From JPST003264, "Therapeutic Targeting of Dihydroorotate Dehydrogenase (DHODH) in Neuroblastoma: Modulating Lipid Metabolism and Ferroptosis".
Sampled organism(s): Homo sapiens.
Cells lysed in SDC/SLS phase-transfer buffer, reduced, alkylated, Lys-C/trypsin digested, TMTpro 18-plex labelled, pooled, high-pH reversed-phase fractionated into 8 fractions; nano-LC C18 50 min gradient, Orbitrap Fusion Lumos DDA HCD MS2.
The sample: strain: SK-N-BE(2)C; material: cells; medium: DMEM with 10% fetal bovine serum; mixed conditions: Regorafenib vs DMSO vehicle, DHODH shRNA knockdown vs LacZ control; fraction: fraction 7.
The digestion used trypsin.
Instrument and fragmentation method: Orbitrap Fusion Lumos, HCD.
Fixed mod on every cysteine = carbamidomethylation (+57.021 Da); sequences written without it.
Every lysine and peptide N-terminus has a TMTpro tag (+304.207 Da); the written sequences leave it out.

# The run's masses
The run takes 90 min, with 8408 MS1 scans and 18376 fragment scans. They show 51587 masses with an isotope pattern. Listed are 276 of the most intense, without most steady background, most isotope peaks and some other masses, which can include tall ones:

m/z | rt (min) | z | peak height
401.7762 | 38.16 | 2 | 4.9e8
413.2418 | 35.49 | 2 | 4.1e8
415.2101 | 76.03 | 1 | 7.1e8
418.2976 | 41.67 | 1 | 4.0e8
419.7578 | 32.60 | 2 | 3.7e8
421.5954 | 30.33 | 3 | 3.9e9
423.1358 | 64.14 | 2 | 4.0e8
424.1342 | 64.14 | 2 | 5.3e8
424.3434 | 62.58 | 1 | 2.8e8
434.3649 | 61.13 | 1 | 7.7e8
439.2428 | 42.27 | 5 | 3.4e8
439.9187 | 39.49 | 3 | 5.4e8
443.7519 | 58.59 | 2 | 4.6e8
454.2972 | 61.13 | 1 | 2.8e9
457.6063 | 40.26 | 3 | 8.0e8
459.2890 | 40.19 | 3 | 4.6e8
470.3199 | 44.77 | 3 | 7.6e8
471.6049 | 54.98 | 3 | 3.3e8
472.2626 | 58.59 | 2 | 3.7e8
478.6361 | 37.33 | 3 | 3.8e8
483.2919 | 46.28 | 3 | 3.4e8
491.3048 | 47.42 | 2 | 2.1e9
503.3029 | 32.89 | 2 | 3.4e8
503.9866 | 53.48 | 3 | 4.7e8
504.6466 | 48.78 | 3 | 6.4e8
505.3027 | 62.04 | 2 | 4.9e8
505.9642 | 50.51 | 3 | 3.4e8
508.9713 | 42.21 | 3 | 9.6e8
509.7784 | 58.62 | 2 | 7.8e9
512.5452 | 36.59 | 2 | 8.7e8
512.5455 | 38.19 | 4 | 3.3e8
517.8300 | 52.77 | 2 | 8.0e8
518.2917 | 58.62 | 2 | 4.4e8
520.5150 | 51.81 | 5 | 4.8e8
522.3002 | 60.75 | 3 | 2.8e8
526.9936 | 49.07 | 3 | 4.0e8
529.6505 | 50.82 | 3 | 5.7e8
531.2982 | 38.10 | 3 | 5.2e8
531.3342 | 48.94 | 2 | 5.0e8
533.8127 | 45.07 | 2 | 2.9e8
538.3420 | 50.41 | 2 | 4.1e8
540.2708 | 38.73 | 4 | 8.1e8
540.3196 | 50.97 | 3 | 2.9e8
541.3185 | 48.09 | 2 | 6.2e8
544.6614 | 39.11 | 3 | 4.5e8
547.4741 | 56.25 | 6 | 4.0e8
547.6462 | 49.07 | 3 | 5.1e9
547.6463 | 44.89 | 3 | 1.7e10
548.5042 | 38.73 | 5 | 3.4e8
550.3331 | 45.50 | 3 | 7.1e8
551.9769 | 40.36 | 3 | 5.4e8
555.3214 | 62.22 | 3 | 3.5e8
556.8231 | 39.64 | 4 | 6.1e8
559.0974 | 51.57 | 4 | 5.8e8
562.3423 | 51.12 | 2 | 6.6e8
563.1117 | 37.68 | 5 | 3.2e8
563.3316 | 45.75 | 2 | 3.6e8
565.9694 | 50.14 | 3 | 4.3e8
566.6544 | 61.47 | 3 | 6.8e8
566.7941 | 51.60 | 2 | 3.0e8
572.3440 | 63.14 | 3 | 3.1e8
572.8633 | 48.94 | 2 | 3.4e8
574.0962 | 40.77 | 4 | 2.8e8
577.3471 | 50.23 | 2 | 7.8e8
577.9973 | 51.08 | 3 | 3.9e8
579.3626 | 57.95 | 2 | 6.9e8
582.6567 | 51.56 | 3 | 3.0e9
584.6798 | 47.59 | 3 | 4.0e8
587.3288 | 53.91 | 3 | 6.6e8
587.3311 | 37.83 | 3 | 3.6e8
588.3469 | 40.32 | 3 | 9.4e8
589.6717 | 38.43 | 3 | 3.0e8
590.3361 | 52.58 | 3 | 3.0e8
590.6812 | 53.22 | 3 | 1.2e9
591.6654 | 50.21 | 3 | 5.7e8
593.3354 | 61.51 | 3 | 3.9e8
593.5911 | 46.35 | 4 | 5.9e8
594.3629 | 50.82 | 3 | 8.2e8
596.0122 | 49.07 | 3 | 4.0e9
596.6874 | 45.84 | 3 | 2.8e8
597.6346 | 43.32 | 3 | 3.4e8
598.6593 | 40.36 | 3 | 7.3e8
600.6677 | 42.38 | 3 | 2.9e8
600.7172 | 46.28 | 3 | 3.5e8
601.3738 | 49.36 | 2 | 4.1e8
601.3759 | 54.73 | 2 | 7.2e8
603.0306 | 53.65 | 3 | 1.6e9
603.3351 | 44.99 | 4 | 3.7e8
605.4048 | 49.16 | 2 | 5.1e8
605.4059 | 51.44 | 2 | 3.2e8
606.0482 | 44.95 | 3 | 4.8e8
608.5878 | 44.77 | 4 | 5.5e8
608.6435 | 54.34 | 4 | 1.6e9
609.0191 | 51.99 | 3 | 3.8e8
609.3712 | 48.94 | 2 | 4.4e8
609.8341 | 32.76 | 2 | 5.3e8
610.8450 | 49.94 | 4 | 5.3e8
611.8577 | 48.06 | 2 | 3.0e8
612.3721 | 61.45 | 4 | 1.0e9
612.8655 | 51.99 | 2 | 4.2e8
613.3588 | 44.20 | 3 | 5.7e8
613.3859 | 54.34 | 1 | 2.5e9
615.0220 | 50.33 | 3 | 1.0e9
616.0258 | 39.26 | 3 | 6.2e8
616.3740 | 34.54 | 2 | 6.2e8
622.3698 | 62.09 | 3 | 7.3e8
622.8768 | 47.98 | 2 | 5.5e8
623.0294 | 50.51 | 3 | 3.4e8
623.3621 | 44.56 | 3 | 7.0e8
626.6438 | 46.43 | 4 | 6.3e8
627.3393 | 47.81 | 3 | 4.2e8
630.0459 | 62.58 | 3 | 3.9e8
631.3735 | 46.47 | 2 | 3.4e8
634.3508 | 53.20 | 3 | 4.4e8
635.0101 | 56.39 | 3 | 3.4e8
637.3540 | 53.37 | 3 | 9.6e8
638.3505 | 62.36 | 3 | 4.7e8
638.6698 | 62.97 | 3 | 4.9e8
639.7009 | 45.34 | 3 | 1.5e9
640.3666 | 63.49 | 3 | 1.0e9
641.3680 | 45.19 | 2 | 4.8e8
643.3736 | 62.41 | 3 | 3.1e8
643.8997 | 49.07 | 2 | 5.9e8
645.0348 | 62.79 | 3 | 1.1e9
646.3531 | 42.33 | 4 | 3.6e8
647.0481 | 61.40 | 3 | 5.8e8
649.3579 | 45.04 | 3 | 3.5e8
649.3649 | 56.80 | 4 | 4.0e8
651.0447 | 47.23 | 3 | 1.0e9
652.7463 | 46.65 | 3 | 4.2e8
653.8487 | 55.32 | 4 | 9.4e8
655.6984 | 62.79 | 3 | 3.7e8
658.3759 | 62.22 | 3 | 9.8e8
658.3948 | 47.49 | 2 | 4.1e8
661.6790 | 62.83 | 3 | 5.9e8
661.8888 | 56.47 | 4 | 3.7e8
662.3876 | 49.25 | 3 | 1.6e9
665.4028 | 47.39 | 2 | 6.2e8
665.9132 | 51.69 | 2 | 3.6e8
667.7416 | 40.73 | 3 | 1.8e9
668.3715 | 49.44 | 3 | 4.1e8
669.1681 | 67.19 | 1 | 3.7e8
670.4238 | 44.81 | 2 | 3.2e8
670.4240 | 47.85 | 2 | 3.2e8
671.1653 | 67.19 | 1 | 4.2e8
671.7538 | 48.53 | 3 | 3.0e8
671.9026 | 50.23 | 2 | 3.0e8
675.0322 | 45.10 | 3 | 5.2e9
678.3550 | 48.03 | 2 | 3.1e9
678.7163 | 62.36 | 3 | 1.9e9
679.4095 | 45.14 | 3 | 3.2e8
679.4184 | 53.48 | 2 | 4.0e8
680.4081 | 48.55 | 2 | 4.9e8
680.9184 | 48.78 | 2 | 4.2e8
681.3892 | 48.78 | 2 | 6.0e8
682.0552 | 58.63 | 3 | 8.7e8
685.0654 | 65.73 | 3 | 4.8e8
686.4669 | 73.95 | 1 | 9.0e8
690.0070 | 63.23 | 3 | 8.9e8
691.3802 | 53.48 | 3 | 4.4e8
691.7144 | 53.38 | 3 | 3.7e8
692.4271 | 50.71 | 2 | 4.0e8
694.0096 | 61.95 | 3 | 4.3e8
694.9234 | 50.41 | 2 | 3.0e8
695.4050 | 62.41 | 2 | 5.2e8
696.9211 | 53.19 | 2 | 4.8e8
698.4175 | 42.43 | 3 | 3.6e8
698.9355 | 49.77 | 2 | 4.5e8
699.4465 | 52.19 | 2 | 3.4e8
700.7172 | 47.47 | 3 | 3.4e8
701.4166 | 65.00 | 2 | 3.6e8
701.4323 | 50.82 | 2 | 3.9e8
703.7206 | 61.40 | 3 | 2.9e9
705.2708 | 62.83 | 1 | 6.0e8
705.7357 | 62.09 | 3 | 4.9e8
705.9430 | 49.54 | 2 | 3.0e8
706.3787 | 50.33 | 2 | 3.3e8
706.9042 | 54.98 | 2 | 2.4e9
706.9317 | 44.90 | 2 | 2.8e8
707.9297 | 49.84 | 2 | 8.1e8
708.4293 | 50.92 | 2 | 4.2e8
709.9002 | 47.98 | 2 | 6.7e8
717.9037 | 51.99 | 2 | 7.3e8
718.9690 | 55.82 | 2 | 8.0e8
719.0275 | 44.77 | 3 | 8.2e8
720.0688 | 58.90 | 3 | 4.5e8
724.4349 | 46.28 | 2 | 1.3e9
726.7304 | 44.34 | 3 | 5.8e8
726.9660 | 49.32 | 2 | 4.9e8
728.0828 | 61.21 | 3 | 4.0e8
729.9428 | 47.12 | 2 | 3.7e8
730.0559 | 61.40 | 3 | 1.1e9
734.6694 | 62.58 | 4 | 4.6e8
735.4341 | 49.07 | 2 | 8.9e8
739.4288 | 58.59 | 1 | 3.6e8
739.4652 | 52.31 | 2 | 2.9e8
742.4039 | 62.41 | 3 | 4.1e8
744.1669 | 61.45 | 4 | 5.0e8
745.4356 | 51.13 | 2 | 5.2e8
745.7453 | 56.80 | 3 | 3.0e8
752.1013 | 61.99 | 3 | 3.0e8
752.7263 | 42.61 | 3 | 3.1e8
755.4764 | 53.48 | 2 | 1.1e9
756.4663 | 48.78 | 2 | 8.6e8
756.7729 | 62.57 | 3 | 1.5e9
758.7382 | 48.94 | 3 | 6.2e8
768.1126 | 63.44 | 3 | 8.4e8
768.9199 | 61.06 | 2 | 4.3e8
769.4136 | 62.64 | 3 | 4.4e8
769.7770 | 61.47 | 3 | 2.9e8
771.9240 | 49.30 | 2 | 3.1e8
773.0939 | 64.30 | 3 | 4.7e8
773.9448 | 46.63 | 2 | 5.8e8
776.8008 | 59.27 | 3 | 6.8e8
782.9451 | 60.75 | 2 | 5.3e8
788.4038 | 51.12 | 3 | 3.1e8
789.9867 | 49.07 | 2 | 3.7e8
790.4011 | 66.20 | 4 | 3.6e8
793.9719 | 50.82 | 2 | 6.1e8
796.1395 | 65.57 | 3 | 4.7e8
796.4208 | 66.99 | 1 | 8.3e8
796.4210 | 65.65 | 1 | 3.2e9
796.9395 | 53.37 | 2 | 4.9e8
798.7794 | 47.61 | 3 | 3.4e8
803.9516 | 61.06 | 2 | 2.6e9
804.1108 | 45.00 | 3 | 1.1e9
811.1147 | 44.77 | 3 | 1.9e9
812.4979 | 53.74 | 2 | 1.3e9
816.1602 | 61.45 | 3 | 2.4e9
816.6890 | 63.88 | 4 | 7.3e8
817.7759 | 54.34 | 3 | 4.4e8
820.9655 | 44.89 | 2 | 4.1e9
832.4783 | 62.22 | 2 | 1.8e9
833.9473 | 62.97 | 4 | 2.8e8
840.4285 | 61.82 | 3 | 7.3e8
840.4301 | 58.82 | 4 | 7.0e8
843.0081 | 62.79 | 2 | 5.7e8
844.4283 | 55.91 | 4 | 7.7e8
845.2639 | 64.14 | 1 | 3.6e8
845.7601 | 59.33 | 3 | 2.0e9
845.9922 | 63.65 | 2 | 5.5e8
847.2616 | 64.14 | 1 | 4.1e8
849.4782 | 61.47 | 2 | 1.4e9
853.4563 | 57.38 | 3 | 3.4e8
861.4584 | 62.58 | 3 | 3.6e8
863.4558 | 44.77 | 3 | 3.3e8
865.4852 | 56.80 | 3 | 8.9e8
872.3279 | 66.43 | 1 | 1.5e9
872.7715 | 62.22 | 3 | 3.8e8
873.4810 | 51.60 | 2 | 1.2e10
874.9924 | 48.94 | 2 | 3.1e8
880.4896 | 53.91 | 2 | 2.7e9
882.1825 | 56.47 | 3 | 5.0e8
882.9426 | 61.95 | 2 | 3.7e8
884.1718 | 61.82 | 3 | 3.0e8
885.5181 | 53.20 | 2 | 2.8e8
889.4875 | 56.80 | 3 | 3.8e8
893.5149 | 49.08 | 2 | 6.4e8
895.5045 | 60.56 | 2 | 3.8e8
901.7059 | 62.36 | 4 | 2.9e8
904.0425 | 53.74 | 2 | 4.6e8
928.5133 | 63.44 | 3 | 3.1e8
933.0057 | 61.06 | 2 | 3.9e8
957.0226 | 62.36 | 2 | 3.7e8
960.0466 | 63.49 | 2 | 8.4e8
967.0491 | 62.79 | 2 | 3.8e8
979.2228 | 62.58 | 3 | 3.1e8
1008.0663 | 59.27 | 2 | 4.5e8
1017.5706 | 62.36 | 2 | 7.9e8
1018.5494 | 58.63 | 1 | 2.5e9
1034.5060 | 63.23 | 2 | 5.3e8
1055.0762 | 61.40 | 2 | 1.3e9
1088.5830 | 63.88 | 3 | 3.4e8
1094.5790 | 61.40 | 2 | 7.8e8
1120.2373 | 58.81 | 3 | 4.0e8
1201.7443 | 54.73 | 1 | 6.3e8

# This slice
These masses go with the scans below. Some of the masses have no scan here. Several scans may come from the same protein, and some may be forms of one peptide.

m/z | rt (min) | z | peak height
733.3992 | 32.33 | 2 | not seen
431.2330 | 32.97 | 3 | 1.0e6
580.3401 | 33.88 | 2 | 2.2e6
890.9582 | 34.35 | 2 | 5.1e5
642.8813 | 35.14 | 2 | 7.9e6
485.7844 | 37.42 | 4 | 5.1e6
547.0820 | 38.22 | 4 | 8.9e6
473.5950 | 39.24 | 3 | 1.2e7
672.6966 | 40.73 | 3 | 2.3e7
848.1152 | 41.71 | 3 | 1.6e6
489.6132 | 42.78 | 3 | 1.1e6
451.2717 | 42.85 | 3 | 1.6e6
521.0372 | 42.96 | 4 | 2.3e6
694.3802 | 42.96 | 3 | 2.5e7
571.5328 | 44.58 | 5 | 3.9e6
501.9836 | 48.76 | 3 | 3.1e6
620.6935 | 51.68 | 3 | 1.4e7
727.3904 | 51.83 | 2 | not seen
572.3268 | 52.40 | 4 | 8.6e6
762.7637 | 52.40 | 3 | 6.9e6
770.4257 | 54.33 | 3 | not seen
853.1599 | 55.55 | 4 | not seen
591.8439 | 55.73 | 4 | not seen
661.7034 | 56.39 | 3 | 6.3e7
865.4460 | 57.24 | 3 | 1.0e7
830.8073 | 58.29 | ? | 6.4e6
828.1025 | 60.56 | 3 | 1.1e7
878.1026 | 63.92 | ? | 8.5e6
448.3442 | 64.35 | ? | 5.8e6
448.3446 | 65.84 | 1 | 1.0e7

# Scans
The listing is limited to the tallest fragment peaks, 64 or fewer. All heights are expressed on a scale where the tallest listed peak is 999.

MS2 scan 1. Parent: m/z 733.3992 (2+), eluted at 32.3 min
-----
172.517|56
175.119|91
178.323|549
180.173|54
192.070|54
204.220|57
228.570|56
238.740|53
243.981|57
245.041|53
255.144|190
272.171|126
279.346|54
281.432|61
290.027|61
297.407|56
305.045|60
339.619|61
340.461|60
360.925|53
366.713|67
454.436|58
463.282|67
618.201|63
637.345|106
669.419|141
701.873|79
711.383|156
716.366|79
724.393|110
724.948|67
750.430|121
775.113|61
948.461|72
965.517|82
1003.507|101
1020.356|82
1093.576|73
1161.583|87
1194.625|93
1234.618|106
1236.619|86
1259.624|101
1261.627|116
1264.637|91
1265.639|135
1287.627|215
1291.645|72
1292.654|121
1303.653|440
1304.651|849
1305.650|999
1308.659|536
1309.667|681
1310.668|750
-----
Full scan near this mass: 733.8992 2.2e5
Ranking: {"GTSSLSQQTPR": "90%"}
Peak assignments: [(175.119, "y1"), (255.144, "y2-NH3"), (272.171, "y2"), (463.282, "b2"), (637.345, "b4"), (716.366, "y6"), (724.393, "p-H2O++"), (750.430, "b5"), (965.517, "b7"), (1003.507, "y9"), (1093.576, "b8"), (1194.625, "b9")]

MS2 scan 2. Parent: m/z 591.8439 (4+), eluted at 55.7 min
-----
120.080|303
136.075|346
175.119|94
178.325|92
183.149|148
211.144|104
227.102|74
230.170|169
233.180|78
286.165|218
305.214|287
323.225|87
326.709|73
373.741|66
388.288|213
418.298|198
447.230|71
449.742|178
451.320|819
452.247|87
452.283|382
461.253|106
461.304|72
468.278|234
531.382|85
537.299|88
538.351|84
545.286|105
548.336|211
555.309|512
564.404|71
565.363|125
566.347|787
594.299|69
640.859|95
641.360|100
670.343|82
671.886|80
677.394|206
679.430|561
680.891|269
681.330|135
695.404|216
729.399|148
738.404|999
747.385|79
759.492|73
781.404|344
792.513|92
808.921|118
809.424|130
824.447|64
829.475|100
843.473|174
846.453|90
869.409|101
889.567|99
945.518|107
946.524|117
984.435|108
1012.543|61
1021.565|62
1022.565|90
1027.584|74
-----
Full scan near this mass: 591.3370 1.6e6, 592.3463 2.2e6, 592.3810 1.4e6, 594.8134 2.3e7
Ranking: {"YSPEFKDPLIDK": "99%"}
Peak assignments: [(120.080, "imm(F)"), (136.075, "imm(Y)"), (183.149, "PL-CO internal"), (211.144, "PL internal"), (227.102, "PE internal"), (305.214, "whole tag"), (451.320, "y1"), (468.278, "b1"), (537.299, "b2-H2O"), (548.336, "y2-H2O"), (555.309, "b2"), (566.347, "y2"), (671.886, "b6-H2O++"), (679.430, "y3"), (680.891, "b6++"), (695.404, "FKD internal"), (729.399, "b7-H2O++"), (738.404, "b7++"), (781.404, "b4"), (792.513, "y4"), (824.447, "EFKD internal"), (843.473, "b9++"), (889.567, "y5")]

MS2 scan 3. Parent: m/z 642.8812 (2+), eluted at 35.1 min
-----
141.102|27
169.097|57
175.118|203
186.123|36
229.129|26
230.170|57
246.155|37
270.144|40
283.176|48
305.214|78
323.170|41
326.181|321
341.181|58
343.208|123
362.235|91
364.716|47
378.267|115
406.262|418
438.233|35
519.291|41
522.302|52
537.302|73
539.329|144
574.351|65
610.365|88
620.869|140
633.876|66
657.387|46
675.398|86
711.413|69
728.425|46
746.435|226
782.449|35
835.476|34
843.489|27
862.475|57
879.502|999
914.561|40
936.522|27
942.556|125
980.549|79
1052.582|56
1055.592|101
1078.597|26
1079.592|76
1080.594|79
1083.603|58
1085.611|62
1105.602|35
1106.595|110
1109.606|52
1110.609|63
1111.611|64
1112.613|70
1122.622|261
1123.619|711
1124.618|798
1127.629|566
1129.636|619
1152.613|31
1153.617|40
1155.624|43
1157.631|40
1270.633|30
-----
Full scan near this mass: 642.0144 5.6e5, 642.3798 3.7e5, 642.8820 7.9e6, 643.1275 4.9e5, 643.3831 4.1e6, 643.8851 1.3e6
Ranking: {"TPATAPVPAR": "99%"}
Peak assignments: [(141.102, "PA-CO internal"), (169.097, "PA internal"), (175.118, "y1"), (229.129, "y2-NH3"), (246.155, "y2"), (270.144, "PAT internal"), (305.214, "whole tag"), (326.181, "y3-NH3"), (341.181, "PATA internal"), (343.208, "y3"), (378.267, "a1"), (406.262, "b1"), (438.233, "PATAP internal"), (522.302, "y5-NH3"), (537.302, "PATAPV internal"), (539.329, "y5"), (574.351, "b3"), (610.365, "y6"), (633.876, "p-H2O++"), (657.387, "b4-H2O"), (675.398, "b4"), (711.413, "y7"), (728.425, "b5-H2O"), (746.435, "b5"), (782.449, "y8"), (843.489, "b6"), (862.475, "y9-NH3"), (879.502, "y9"), (914.561, "a7"), (942.556, "b7")]

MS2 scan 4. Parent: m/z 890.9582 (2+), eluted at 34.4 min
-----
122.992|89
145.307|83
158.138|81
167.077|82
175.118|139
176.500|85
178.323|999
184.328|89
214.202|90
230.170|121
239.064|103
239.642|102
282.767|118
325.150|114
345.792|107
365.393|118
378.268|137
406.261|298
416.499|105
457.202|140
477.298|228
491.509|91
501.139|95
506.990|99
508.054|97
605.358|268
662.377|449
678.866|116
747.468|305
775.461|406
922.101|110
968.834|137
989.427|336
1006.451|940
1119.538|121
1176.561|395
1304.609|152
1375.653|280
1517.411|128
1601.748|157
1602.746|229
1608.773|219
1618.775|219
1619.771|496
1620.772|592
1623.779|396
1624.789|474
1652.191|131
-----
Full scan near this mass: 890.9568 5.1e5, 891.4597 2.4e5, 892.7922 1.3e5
Ranking: {"TAQGLPGTSNSNSSR": "90%"}
Peak assignments: [(175.118, "y1"), (378.268, "a1"), (406.261, "b1"), (457.202, "PGTSN internal"), (477.298, "b2"), (605.358, "b3"), (662.377, "b4"), (747.468, "a5"), (775.461, "b5"), (989.427, "y10-NH3"), (1006.451, "y10"), (1119.538, "y11"), (1176.561, "y12"), (1304.609, "y13"), (1375.653, "y14")]

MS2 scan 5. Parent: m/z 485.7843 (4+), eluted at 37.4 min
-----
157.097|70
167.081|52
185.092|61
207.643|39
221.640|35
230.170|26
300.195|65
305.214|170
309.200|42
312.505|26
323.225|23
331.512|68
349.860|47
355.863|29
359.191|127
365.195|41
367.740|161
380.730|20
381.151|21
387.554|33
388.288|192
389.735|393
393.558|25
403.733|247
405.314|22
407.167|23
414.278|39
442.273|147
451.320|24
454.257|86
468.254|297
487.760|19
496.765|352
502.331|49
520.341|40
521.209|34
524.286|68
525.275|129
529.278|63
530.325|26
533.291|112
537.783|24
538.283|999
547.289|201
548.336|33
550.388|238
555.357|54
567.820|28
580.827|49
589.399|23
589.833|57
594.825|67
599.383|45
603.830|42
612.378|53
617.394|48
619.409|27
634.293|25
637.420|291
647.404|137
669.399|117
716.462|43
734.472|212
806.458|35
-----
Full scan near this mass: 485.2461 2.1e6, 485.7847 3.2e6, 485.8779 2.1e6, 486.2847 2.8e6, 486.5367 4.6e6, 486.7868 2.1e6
Ranking: {"HLGGHEGTIPSKV": "99%"}
Peak assignments: [(157.097, "PS-CO internal"), (167.081, "PS-H2O internal"), (185.092, "PS internal"), (221.640, "b1++"), (305.214, "whole tag"), (312.505, "b6+++"), (331.512, "b7+++"), (365.195, "b8+++"), (367.740, "y4++"), (381.151, "GGHE internal"), (403.733, "b5++"), (414.278, "a1"), (442.273, "b1"), (468.254, "b6++"), (487.760, "b7-H2O++"), (496.765, "b7++"), (502.331, "SK-H2O internal"), (520.341, "SK internal"), (538.283, "b8-H2O++"), (547.289, "b8++"), (550.388, "y2"), (555.357, "b2"), (594.825, "b9-H2O++"), (599.383, "PSK-H2O internal"), (603.830, "b9++"), (612.378, "b3"), (617.394, "PSK internal"), (619.409, "y3-H2O"), (637.420, "y3"), (669.399, "b4"), (716.462, "y4-H2O"), (734.472, "y4"), (806.458, "b5")]

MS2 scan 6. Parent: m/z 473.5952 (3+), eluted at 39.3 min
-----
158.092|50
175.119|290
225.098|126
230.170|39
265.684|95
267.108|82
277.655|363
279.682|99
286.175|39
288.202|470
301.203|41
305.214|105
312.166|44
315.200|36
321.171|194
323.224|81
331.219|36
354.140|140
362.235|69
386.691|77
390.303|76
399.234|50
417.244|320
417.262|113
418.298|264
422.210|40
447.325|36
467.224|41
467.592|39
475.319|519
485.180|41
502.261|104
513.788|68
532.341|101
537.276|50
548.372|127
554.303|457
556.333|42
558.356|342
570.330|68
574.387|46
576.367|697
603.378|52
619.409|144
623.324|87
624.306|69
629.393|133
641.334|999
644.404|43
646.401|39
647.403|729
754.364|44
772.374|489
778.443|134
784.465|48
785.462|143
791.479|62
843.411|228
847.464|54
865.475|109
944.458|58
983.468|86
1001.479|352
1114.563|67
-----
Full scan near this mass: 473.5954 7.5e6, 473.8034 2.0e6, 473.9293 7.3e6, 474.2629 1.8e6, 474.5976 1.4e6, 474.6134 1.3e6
Ranking: {"LGTAMSHEIR": "99%"}
Peak assignments: [(158.092, "y1-NH3"), (175.119, "y1"), (225.098, "SH internal"), (267.108, "HE internal"), (277.655, "y4++"), (288.202, "y2"), (305.214, "whole tag"), (312.166, "y5-H2O++"), (321.171, "y5++"), (354.140, "SHE internal"), (386.691, "y6++"), (390.303, "a1"), (399.234, "y3-H2O"), (417.244, "y3"), (418.298, "b1"), (422.210, "y7++"), (447.325, "a2"), (467.224, "SHEI internal"), (467.592, "p-H2O+++"), (475.319, "b2"), (485.180, "MSHE internal"), (537.276, "y4-NH3"), (548.372, "a3"), (554.303, "y4"), (558.356, "b3-H2O"), (576.367, "b3"), (619.409, "a4"), (623.324, "y5-H2O"), (624.306, "y5-NH3"), (629.393, "b4-H2O"), (641.334, "y5"), (647.403, "b4"), (754.364, "y6-H2O"), (772.374, "y6"), (778.443, "b5"), (843.411, "y7"), (847.464, "b6-H2O"), (865.475, "b6"), (944.458, "y8"), (983.468, "y9-H2O"), (1001.479, "y9")]

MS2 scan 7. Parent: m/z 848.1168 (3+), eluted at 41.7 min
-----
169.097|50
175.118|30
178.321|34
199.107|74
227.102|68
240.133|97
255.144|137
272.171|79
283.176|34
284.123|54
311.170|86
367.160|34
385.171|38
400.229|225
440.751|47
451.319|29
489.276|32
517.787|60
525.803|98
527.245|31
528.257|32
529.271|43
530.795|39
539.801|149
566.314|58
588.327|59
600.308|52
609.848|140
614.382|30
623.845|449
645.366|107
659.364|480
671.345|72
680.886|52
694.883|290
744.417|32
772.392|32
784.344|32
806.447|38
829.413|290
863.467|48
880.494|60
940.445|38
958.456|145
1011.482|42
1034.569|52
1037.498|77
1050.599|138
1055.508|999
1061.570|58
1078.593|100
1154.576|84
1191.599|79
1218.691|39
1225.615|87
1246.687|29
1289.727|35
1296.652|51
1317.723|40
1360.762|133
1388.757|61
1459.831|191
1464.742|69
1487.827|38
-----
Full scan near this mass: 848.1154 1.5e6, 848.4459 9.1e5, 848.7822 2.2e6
Ranking: {"RFSQGPTPAAAVPEGTAAEGAPR": "99%"}
Peak assignments: [(169.097, "PA internal"), (175.118, "y1"), (199.107, "PT internal"), (227.102, "PE internal"), (240.133, "PAA internal"), (255.144, "y2-NH3"), (272.171, "y2"), (284.123, "PEG internal"), (311.170, "PAAA internal"), (385.171, "PEGT internal"), (400.229, "y4"), (440.751, "b5++"), (489.276, "b6++"), (527.245, "PEGTAA internal"), (528.257, "y11++"), (529.271, "y5"), (530.795, "b7-H2O++"), (539.801, "b7++"), (588.327, "b8++"), (600.308, "y6"), (623.845, "b9++"), (659.364, "b10++"), (671.345, "y7"), (694.883, "b11++"), (744.417, "b12++"), (772.392, "y8"), (806.447, "b4-NH3"), (829.413, "y9"), (863.467, "b5-NH3"), (880.494, "b5"), (940.445, "y10-H2O"), (958.456, "y10"), (1037.498, "y11-H2O"), (1050.599, "a7"), (1055.508, "y11"), (1061.570, "b7-NH3"), (1078.593, "b7"), (1154.576, "y12"), (1218.691, "a9"), (1225.615, "y13"), (1246.687, "b9"), (1289.727, "a10"), (1296.652, "y14"), (1317.723, "b10"), (1360.762, "a11"), (1388.757, "b11"), (1459.831, "a12"), (1464.742, "y16"), (1487.827, "b12")]

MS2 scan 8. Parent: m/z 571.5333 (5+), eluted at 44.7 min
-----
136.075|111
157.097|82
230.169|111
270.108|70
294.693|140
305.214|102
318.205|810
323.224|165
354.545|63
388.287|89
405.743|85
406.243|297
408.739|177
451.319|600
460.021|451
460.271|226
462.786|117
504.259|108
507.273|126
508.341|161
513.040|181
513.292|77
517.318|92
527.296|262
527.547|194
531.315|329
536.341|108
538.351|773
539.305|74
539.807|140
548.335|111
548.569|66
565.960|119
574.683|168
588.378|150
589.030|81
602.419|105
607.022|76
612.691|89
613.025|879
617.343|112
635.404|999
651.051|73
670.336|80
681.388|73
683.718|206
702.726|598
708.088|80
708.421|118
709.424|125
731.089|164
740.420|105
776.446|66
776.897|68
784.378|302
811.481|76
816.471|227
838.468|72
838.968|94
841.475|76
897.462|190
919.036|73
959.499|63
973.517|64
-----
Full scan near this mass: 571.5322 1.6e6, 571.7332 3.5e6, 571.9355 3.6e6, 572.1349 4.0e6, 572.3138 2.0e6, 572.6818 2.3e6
Ranking: none found

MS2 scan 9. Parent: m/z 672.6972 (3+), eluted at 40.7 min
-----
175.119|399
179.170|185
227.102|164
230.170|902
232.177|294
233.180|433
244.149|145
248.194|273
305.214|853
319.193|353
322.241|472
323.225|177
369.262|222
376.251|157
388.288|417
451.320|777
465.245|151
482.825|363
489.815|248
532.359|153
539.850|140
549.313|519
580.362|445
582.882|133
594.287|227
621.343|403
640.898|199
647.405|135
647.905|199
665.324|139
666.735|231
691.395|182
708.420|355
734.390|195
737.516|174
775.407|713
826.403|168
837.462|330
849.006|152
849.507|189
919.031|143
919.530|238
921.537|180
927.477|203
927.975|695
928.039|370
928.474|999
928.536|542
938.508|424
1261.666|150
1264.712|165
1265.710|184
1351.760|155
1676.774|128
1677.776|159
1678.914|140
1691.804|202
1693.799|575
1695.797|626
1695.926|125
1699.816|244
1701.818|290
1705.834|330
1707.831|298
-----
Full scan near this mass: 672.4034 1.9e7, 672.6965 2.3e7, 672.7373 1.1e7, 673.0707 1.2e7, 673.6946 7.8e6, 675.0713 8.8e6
Ranking: {"CEASGKPEVQFR": "99%"}
Peak assignments: [(175.119, "y1"), (305.214, "whole tag"), (465.245, "b1"), (549.313, "y4"), (594.287, "b2"), (621.343, "b6++"), (665.324, "b3"), (734.390, "b8++"), (775.407, "y6"), (1351.760, "y9")]

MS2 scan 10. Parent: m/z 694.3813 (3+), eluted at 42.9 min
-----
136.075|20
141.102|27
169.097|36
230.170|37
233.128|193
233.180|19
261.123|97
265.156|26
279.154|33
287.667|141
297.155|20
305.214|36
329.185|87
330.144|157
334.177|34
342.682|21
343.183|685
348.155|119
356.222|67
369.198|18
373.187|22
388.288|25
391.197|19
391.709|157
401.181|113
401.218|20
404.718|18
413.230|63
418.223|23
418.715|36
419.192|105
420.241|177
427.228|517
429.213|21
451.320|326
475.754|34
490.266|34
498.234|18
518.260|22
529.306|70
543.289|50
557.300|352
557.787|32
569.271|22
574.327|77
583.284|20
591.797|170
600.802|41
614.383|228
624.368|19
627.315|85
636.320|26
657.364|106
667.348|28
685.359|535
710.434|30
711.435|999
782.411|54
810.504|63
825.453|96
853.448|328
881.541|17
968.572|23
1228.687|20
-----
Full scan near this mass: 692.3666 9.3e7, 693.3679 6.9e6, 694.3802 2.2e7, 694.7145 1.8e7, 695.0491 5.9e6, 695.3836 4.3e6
Ranking: {"DHQPAPYSAVPYK": "99%"}
Peak assignments: [(136.075, "imm(Y)"), (141.102, "PA-CO internal"), (169.097, "PA internal"), (233.128, "PY-CO internal"), (261.123, "PY internal"), (279.154, "b2++"), (297.155, "QPA internal"), (305.214, "whole tag"), (330.144, "PYS-H2O internal"), (334.177, "b3-H2O++"), (343.183, "b3++"), (348.155, "PYS internal"), (356.222, "y3++"), (391.709, "b4++"), (418.223, "b5-H2O++"), (418.715, "b5-NH3++"), (419.192, "APYS internal"), (420.241, "b1"), (427.228, "b5++"), (429.213, "PAPY internal"), (451.320, "y1"), (475.754, "b6++"), (518.260, "PYSAV internal"), (529.306, "a2"), (557.300, "b2"), (591.797, "b8-H2O++"), (600.802, "b8++"), (614.383, "y2"), (627.315, "b9-H2O++"), (636.320, "b9++"), (657.364, "a3"), (667.348, "b3-H2O"), (685.359, "b3"), (711.435, "y3"), (782.411, "b4"), (810.504, "y4"), (825.453, "a5"), (853.448, "b5"), (881.541, "y5"), (968.572, "y6"), (1228.687, "y8")]

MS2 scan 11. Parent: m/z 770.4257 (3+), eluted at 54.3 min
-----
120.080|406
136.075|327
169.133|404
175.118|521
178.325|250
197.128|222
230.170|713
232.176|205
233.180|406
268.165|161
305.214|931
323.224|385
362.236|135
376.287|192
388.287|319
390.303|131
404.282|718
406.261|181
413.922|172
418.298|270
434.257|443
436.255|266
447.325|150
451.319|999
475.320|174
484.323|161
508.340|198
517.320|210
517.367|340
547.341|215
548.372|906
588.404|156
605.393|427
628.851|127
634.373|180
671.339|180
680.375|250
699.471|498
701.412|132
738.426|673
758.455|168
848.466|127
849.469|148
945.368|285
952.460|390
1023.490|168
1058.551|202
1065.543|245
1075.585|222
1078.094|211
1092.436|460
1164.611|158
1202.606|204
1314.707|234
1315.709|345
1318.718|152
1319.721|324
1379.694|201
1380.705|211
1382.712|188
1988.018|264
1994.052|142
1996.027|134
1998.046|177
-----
Ranking: no confident match

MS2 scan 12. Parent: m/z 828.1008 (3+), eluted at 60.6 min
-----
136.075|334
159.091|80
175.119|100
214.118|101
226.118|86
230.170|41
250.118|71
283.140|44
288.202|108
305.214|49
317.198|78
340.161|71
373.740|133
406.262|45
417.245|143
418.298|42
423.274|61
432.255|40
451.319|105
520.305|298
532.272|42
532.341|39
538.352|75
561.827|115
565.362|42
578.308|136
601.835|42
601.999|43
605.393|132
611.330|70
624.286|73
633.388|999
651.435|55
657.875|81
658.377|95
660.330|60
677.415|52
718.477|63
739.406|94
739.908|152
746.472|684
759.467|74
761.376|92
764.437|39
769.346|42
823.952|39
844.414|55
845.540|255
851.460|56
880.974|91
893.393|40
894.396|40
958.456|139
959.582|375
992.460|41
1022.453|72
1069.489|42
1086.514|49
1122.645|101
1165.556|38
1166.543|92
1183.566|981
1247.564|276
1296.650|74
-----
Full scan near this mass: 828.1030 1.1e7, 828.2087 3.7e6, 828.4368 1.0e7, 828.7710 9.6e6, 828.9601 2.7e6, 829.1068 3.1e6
Ranking: {"TNLIVNYLPQNM[+15.9949]TQDELR": "99%"}
Peak assignments: [(136.075, "imm(Y)"), (175.119, "y1"), (214.118, "VN internal"), (226.118, "PQ internal"), (288.202, "y2"), (305.214, "whole tag"), (340.161, "PQN internal"), (406.262, "b1"), (417.245, "y3"), (520.305, "b2"), (532.272, "y4"), (605.393, "a3"), (624.286, "y10++"), (633.388, "b3"), (660.330, "y5"), (718.477, "a4"), (746.472, "b4"), (761.376, "y6"), (844.414, "y7-CH4SO"), (845.540, "b5"), (958.456, "y8-CH4SO"), (959.582, "b6"), (1022.453, "y8"), (1086.514, "y9-CH4SO"), (1122.645, "b7"), (1183.566, "y10-CH4SO"), (1247.564, "y10"), (1296.650, "y11-CH4SO")]

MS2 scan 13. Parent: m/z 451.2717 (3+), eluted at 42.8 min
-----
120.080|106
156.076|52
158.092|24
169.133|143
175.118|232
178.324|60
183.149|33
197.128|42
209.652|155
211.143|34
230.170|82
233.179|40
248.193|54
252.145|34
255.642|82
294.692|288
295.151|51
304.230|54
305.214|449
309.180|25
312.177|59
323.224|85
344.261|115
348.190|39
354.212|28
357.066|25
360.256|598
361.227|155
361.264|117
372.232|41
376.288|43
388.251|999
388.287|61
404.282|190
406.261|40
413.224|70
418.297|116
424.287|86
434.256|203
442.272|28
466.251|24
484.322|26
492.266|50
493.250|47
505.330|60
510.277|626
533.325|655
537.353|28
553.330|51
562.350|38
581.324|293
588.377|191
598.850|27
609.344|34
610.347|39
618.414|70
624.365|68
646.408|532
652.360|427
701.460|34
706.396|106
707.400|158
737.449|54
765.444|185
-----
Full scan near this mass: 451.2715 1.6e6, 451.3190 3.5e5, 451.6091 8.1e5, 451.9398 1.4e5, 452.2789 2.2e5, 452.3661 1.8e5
Ranking: {"VELPVPTHR": "99%"}
Peak assignments: [(158.092, "y1-NH3"), (175.118, "y1"), (255.642, "y4++"), (295.151, "y2-NH3"), (305.214, "whole tag"), (312.177, "y2"), (376.288, "a1"), (404.282, "b1"), (413.224, "y3"), (466.251, "y8-NH3++"), (492.266, "y4-H2O"), (493.250, "y4-NH3"), (505.330, "a2"), (510.277, "y4"), (533.325, "b2"), (609.344, "y5"), (618.414, "a3"), (646.408, "b3"), (706.396, "y6")]

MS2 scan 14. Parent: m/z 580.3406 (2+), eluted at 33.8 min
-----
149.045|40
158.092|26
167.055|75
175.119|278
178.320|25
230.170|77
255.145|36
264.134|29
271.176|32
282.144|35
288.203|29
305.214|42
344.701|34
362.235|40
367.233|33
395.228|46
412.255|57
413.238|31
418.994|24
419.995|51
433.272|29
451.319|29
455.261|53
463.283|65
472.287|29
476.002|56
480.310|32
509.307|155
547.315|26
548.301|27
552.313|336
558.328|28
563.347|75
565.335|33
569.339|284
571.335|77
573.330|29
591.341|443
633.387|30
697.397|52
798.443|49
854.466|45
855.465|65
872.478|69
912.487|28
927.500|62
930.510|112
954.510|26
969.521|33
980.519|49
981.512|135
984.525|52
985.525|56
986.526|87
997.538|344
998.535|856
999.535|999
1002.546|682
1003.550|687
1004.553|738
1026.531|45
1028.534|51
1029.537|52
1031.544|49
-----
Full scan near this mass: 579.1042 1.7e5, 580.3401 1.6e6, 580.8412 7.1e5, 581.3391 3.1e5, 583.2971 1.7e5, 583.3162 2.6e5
Ranking: {"GTQPPSIR": "99%"}
Peak assignments: [(158.092, "y1-NH3"), (175.119, "y1"), (264.134, "PPS-H2O internal"), (271.176, "y2-NH3"), (282.144, "PPS internal"), (288.203, "y2"), (305.214, "whole tag"), (362.235, "b1"), (395.228, "PPSI internal"), (455.261, "y4-NH3"), (463.283, "b2"), (472.287, "y4"), (552.313, "y5-NH3"), (563.347, "a3"), (569.339, "y5"), (571.335, "p-H2O++"), (573.330, "b3-H2O"), (591.341, "b3"), (697.397, "y6"), (798.443, "y7"), (854.466, "b6-H2O"), (872.478, "b6")]

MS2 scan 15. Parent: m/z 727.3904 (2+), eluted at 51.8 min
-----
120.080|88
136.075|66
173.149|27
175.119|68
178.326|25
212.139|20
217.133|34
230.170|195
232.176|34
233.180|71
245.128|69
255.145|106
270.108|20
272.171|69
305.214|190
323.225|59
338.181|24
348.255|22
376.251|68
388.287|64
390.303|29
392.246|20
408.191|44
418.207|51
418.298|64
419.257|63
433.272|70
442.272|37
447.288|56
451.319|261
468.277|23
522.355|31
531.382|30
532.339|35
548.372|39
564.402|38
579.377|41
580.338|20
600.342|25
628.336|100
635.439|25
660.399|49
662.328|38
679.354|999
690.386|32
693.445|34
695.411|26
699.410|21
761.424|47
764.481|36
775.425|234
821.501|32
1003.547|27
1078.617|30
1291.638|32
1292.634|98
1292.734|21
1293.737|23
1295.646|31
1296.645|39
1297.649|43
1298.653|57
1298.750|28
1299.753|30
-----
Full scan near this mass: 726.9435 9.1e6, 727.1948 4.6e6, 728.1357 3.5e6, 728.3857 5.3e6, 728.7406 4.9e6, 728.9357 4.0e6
Ranking: {"NLQDPFYPR": "99%"}
Peak assignments: [(120.080, "imm(F)"), (136.075, "imm(Y)"), (175.119, "y1"), (217.133, "PF-CO internal"), (245.128, "PF internal"), (255.145, "y2-NH3"), (272.171, "y2"), (305.214, "whole tag"), (408.191, "PFY internal"), (418.207, "y3-NH3"), (419.257, "b1"), (532.339, "b2"), (660.399, "b3"), (662.328, "y5-NH3"), (679.354, "y5"), (775.425, "b4")]

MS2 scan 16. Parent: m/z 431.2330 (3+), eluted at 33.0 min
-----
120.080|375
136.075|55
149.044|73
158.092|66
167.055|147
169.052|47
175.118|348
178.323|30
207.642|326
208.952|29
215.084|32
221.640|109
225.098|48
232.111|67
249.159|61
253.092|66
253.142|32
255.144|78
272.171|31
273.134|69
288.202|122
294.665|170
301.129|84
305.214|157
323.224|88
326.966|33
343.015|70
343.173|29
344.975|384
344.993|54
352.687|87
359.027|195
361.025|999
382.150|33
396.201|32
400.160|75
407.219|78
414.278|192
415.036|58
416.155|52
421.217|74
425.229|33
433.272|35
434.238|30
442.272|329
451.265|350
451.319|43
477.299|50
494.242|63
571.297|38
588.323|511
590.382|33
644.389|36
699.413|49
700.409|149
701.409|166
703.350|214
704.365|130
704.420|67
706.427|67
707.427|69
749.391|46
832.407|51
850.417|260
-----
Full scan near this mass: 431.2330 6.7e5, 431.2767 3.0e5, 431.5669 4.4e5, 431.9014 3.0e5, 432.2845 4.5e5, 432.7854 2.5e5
Ranking: {"HFDHYIR": "99%"}
Peak assignments: [(120.080, "imm(F)"), (136.075, "imm(Y)"), (158.092, "y1-NH3"), (175.118, "y1"), (221.640, "b1++"), (225.098, "DH-CO internal"), (253.092, "DH internal"), (273.134, "HY-CO internal"), (288.202, "y2"), (294.665, "y4++"), (301.129, "HY internal"), (305.214, "whole tag"), (343.173, "y5-H2O++"), (352.687, "b3++"), (400.160, "FDH internal"), (414.278, "a1"), (416.155, "DHY internal"), (421.217, "b4++"), (425.229, "p-H2O+++"), (434.238, "y3-NH3"), (442.272, "b1"), (451.265, "y3"), (571.297, "y4-NH3"), (588.323, "y4"), (703.350, "y5"), (704.365, "b3"), (832.407, "y6-H2O"), (850.417, "y6")]

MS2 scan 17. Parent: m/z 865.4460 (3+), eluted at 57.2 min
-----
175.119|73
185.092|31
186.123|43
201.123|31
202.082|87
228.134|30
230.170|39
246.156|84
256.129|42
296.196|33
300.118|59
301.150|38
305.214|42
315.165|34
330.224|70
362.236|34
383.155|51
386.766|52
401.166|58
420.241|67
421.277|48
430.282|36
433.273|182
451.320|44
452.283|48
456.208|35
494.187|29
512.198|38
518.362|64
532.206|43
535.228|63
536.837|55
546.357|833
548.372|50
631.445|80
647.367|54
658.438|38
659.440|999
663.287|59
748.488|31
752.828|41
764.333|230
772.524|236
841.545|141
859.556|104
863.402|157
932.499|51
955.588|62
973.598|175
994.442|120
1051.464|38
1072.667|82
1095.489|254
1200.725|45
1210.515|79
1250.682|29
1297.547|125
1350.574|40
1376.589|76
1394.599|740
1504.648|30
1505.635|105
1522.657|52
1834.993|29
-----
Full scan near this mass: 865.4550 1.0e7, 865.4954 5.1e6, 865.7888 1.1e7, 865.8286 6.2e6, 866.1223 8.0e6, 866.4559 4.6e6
Ranking: {"GALILSNVQPSDTMVTQCEAR": "99%"}
Peak assignments: [(175.119, "y1"), (185.092, "PS internal"), (201.123, "LS internal"), (202.082, "SN internal"), (228.134, "VQ internal"), (246.156, "y2"), (300.118, "PSD internal"), (301.150, "SNV internal"), (305.214, "whole tag"), (315.165, "LSN internal"), (362.236, "b1"), (401.166, "PSDT internal"), (433.273, "b2"), (518.362, "a3"), (532.206, "PSDTM internal"), (535.228, "y4"), (546.357, "b3"), (631.445, "a4"), (659.440, "b4"), (663.287, "y5"), (752.828, "y13-H2O++"), (764.333, "y6"), (772.524, "b5"), (841.545, "b6-H2O"), (859.556, "b6"), (863.402, "y7"), (955.588, "b7-H2O"), (973.598, "b7"), (994.442, "y8"), (1072.667, "b8"), (1095.489, "y9"), (1200.725, "b9"), (1210.515, "y10"), (1297.547, "y11"), (1376.589, "y12-H2O"), (1394.599, "y12"), (1504.648, "y13-H2O"), (1505.635, "y13-NH3"), (1522.657, "y13")]

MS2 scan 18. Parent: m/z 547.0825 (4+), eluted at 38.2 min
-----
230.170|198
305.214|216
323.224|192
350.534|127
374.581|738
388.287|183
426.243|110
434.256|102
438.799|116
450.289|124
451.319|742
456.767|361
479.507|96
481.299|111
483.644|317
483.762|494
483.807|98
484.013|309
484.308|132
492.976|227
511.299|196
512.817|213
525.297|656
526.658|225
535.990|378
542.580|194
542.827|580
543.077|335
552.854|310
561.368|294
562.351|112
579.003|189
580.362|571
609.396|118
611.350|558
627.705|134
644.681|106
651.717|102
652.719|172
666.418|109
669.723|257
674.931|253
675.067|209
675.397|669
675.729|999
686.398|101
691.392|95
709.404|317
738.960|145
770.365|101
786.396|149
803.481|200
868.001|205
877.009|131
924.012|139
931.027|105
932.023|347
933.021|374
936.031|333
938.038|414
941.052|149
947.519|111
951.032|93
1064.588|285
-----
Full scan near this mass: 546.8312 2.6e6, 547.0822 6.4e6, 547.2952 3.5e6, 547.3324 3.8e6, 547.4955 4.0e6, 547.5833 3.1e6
Ranking: {"RKLDLNQEEK": "95%"}
Peak assignments: [(305.214, "whole tag"), (374.581, "b4+++"), (438.799, "b2-NH3++"), (450.289, "b6+++"), (451.319, "y1"), (492.976, "b7+++"), (535.990, "b8+++"), (542.580, "p-H2O++++"), (542.827, "p-NH3++++"), (543.077, "p-NH3++++ isotope"), (552.854, "b4-NH3++"), (561.368, "b4++"), (562.351, "y2-H2O"), (579.003, "b9+++"), (580.362, "y2"), (609.396, "b5-NH3++"), (666.418, "b6-NH3++"), (674.931, "b6++"), (691.392, "y3-H2O"), (709.404, "y3"), (738.960, "b7++"), (803.481, "b8++"), (868.001, "b9++"), (1064.588, "y6")]

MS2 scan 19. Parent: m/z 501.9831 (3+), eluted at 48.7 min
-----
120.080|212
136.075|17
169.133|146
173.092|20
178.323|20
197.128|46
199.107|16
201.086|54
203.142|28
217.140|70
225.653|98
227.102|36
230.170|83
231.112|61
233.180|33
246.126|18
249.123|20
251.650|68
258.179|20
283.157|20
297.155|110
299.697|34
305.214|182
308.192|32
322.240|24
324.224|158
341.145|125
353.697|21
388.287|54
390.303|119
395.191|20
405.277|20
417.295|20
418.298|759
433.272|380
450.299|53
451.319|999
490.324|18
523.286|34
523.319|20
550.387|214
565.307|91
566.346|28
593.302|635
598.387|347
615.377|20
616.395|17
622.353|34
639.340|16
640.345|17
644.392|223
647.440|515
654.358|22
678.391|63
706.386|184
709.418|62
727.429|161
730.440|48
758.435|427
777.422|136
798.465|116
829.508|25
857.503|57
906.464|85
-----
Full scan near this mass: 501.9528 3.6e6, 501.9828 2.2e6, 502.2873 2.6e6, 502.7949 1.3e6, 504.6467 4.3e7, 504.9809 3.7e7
Ranking: {"IPENVPVK": "99%"}
Peak assignments: [(169.133, "VP-CO internal"), (197.128, "VP internal"), (199.107, "PE-CO internal"), (227.102, "PE internal"), (305.214, "whole tag"), (324.224, "y3++"), (341.145, "PEN internal"), (390.303, "a1"), (418.298, "b1"), (451.319, "y1"), (550.387, "y2"), (616.395, "a3"), (644.392, "b3"), (647.440, "y3"), (730.440, "a4"), (758.435, "b4"), (829.508, "a5"), (857.503, "b5")]

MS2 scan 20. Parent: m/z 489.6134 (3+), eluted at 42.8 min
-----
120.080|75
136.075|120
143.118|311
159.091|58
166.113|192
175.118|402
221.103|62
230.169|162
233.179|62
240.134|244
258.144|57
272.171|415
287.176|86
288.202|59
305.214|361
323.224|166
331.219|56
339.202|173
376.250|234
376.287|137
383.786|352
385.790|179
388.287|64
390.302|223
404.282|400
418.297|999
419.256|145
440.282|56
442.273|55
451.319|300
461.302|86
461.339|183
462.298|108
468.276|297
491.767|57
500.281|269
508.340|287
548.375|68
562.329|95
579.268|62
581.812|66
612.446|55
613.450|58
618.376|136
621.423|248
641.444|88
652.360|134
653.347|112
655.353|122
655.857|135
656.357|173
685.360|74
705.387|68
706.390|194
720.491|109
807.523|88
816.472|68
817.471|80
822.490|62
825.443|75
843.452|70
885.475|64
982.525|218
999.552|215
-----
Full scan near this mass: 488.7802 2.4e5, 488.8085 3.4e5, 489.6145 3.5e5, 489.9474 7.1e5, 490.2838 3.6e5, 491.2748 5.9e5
Ranking: {"YPSLELERR": "99%"}
Peak assignments: [(136.075, "imm(Y)"), (166.113, "y2++"), (175.118, "y1"), (287.176, "y4++"), (305.214, "whole tag"), (331.219, "y2"), (440.282, "a1"), (468.276, "b1"), (491.767, "y8-NH3++"), (500.281, "y8++"), (652.360, "b3"), (685.360, "y5-NH3"), (885.475, "y7-NH3"), (982.525, "y8-NH3"), (999.552, "y8")]

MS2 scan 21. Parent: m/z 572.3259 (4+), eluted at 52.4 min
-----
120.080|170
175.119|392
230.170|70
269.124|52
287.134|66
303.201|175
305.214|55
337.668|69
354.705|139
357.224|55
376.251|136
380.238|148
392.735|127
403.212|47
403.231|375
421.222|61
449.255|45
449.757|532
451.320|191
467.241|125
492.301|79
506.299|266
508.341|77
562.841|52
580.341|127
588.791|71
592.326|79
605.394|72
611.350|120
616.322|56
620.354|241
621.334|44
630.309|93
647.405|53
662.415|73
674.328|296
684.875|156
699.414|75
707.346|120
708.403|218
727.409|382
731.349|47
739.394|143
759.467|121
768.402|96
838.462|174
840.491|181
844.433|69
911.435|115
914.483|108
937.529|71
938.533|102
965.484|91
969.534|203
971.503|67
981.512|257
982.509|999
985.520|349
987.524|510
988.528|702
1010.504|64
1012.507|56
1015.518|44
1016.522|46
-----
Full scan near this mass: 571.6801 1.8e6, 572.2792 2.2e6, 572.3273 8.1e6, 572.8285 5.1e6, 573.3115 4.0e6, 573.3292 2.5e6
Ranking: {"IATGHNIIDELPPCK": "98%"}
Peak assignments: [(305.214, "whole tag"), (354.705, "y3++"), (392.735, "b5++"), (403.231, "y4++"), (449.757, "b6++"), (451.320, "y1"), (506.299, "b7++"), (562.841, "b8++"), (611.350, "y2"), (620.354, "b9++"), (647.405, "b4"), (684.875, "b10++"), (708.403, "y3"), (838.462, "b13++")]

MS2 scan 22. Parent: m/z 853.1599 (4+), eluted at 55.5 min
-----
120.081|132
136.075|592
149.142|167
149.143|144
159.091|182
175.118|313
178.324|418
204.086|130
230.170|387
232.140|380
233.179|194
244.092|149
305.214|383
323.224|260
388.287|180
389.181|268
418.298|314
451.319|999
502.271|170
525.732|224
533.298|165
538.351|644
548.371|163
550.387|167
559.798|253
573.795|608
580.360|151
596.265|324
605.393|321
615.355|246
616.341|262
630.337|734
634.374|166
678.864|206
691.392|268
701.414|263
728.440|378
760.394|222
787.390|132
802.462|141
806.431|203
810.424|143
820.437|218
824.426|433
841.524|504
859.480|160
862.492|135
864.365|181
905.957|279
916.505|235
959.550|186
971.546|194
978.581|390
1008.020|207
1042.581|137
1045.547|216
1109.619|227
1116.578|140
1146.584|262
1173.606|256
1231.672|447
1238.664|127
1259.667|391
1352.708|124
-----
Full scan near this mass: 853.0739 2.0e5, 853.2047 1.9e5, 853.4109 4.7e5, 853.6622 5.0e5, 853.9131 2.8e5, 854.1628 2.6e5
Ranking: {"TREDGPWIPYQYYSGSCENTYSK": "99%"}
Peak assignments: [(136.075, "imm(Y)"), (159.091, "imm(W)"), (305.214, "whole tag"), (389.181, "PYQ internal"), (451.319, "y1"), (538.351, "y2"), (573.795, "b7++"), (630.337, "b8++"), (678.864, "b9++"), (701.414, "y3"), (760.394, "b10++"), (802.462, "y4"), (806.431, "b4"), (824.426, "b11++"), (905.957, "b12++"), (916.505, "y5"), (1045.547, "y6"), (1146.584, "b7"), (1231.672, "a8"), (1259.667, "b8")]

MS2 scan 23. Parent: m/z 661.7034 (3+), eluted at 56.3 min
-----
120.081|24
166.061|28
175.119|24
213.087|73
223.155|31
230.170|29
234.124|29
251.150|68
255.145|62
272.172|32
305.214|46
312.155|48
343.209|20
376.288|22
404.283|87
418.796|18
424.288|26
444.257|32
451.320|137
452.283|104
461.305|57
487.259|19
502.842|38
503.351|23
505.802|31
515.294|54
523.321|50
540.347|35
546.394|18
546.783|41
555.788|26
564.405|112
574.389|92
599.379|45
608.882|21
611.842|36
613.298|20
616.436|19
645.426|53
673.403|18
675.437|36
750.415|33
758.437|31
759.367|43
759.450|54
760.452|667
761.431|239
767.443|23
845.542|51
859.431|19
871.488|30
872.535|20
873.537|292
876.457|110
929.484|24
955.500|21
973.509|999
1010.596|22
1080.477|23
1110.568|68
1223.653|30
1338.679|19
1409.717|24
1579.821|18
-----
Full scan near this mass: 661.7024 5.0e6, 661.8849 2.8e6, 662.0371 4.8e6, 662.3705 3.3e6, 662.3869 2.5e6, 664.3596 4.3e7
Ranking: {"VGLADLHPDVFATAPR": "99%"}
Peak assignments: [(120.081, "imm(F)"), (175.119, "y1"), (213.087, "PD internal"), (223.155, "LH-CO internal"), (251.150, "LH internal"), (255.145, "y2-NH3"), (272.172, "y2"), (305.214, "whole tag"), (312.155, "PDV internal"), (343.209, "y3"), (376.288, "a1"), (404.283, "b1"), (444.257, "y4"), (461.305, "b2"), (487.259, "y9++"), (505.802, "b7++"), (515.294, "y5"), (546.394, "a3"), (546.783, "y10-H2O++"), (555.788, "y10++"), (574.389, "b3"), (611.842, "b9++"), (645.426, "b4"), (760.452, "b5"), (761.431, "y7"), (845.542, "a6"), (859.431, "y8-NH3"), (873.537, "b6"), (876.457, "y8"), (955.500, "y9-H2O"), (973.509, "y9"), (1010.596, "b7"), (1110.568, "y10"), (1223.653, "y11"), (1338.679, "y12"), (1409.717, "y13"), (1579.821, "y15")]

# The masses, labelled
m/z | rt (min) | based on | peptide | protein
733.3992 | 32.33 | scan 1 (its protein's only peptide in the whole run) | GTSSLSQQTPR | TAB2 (rests on one peptide)
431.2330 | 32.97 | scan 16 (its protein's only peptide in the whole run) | HFDHYIR | KYAT1 (rests on one peptide)
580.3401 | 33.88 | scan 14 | GTQPPSIR | DUS3L
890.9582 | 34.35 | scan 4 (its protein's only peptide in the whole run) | TAQGLPGTSNSNSSR | USP36 (rests on one peptide)
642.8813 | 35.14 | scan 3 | TPATAPVPAR | XRCC1
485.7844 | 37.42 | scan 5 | HLGGHEGTIPSKV | ACOT1 (or a close relative)
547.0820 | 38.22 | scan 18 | RKLDLNQEEK | XRCC1
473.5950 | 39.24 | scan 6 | LGTAMSHEIR | L1CAM
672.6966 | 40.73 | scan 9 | CEASGKPEVQFR | L1CAM
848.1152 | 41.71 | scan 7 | RFSQGPTPAAAVPEGTAAEGAPR | DUS3L
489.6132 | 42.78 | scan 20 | YPSLELERR | HP1BP3
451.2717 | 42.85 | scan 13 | VELPVPTHR | MRPL4
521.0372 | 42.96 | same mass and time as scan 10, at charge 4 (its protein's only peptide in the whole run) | DHQPAPYSAVPYK | PHOX2A (rests on one peptide)
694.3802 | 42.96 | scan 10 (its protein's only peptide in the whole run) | DHQPAPYSAVPYK | PHOX2A (rests on one peptide)
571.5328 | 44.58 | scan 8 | unknown | -
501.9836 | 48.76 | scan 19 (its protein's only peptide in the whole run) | IPENVPVK | CHMP6 (rests on one peptide)
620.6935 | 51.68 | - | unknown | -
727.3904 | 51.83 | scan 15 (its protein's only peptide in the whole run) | NLQDPFYPR | TCEAL2 (or a close relative) (rests on one peptide)
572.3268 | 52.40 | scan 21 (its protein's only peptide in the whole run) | IATGHNIIDELPPCK | SYPL1 (rests on one peptide)
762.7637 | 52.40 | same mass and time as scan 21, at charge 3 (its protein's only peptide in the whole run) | IATGHNIIDELPPCK | SYPL1 (rests on one peptide)
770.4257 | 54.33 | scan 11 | unknown | -
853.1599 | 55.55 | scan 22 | TREDGPWIPYQYYSGSCENTYSK | LAMC1
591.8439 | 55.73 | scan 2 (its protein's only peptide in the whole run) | YSPEFKDPLIDK | MRPS7 (rests on one peptide)
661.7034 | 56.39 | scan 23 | VGLADLHPDVFATAPR | MRPL4
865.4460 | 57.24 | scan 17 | GALILSNVQPSDTMVTQCEAR | L1CAM
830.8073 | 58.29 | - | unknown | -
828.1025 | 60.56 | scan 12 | TNLIVNYLPQNM[+15.9949]TQDELR | ELAVL1
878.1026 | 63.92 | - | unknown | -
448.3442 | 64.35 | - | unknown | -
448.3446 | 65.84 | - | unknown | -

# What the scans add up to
- Scans 3 and 18: 2 peptides of DNA repair protein XRCC1 (XRCC1, P18887). These scans cover residues 246-255 and 281-290 of its 633 residues.
- Scans 6, 9 and 17: 3 peptides of Neural cell adhesion molecule L1 (L1CAM, P32004). These scans cover residues 57-68, 120-129 and 387-407 of its 1257 residues.
- Scans 7 and 14: 2 peptides of tRNA-dihydrouridine(47) synthase [NAD(P)(+)]-like (DUS3L, Q96G46). These scans cover residues 200-207 and 234-256 of its 650 residues.
- Scans 13 and 23: 2 peptides of Large ribosomal subunit protein uL4m (MRPL4, Q9BYD3). These scans cover residues 51-59 and 77-92 of its 311 residues.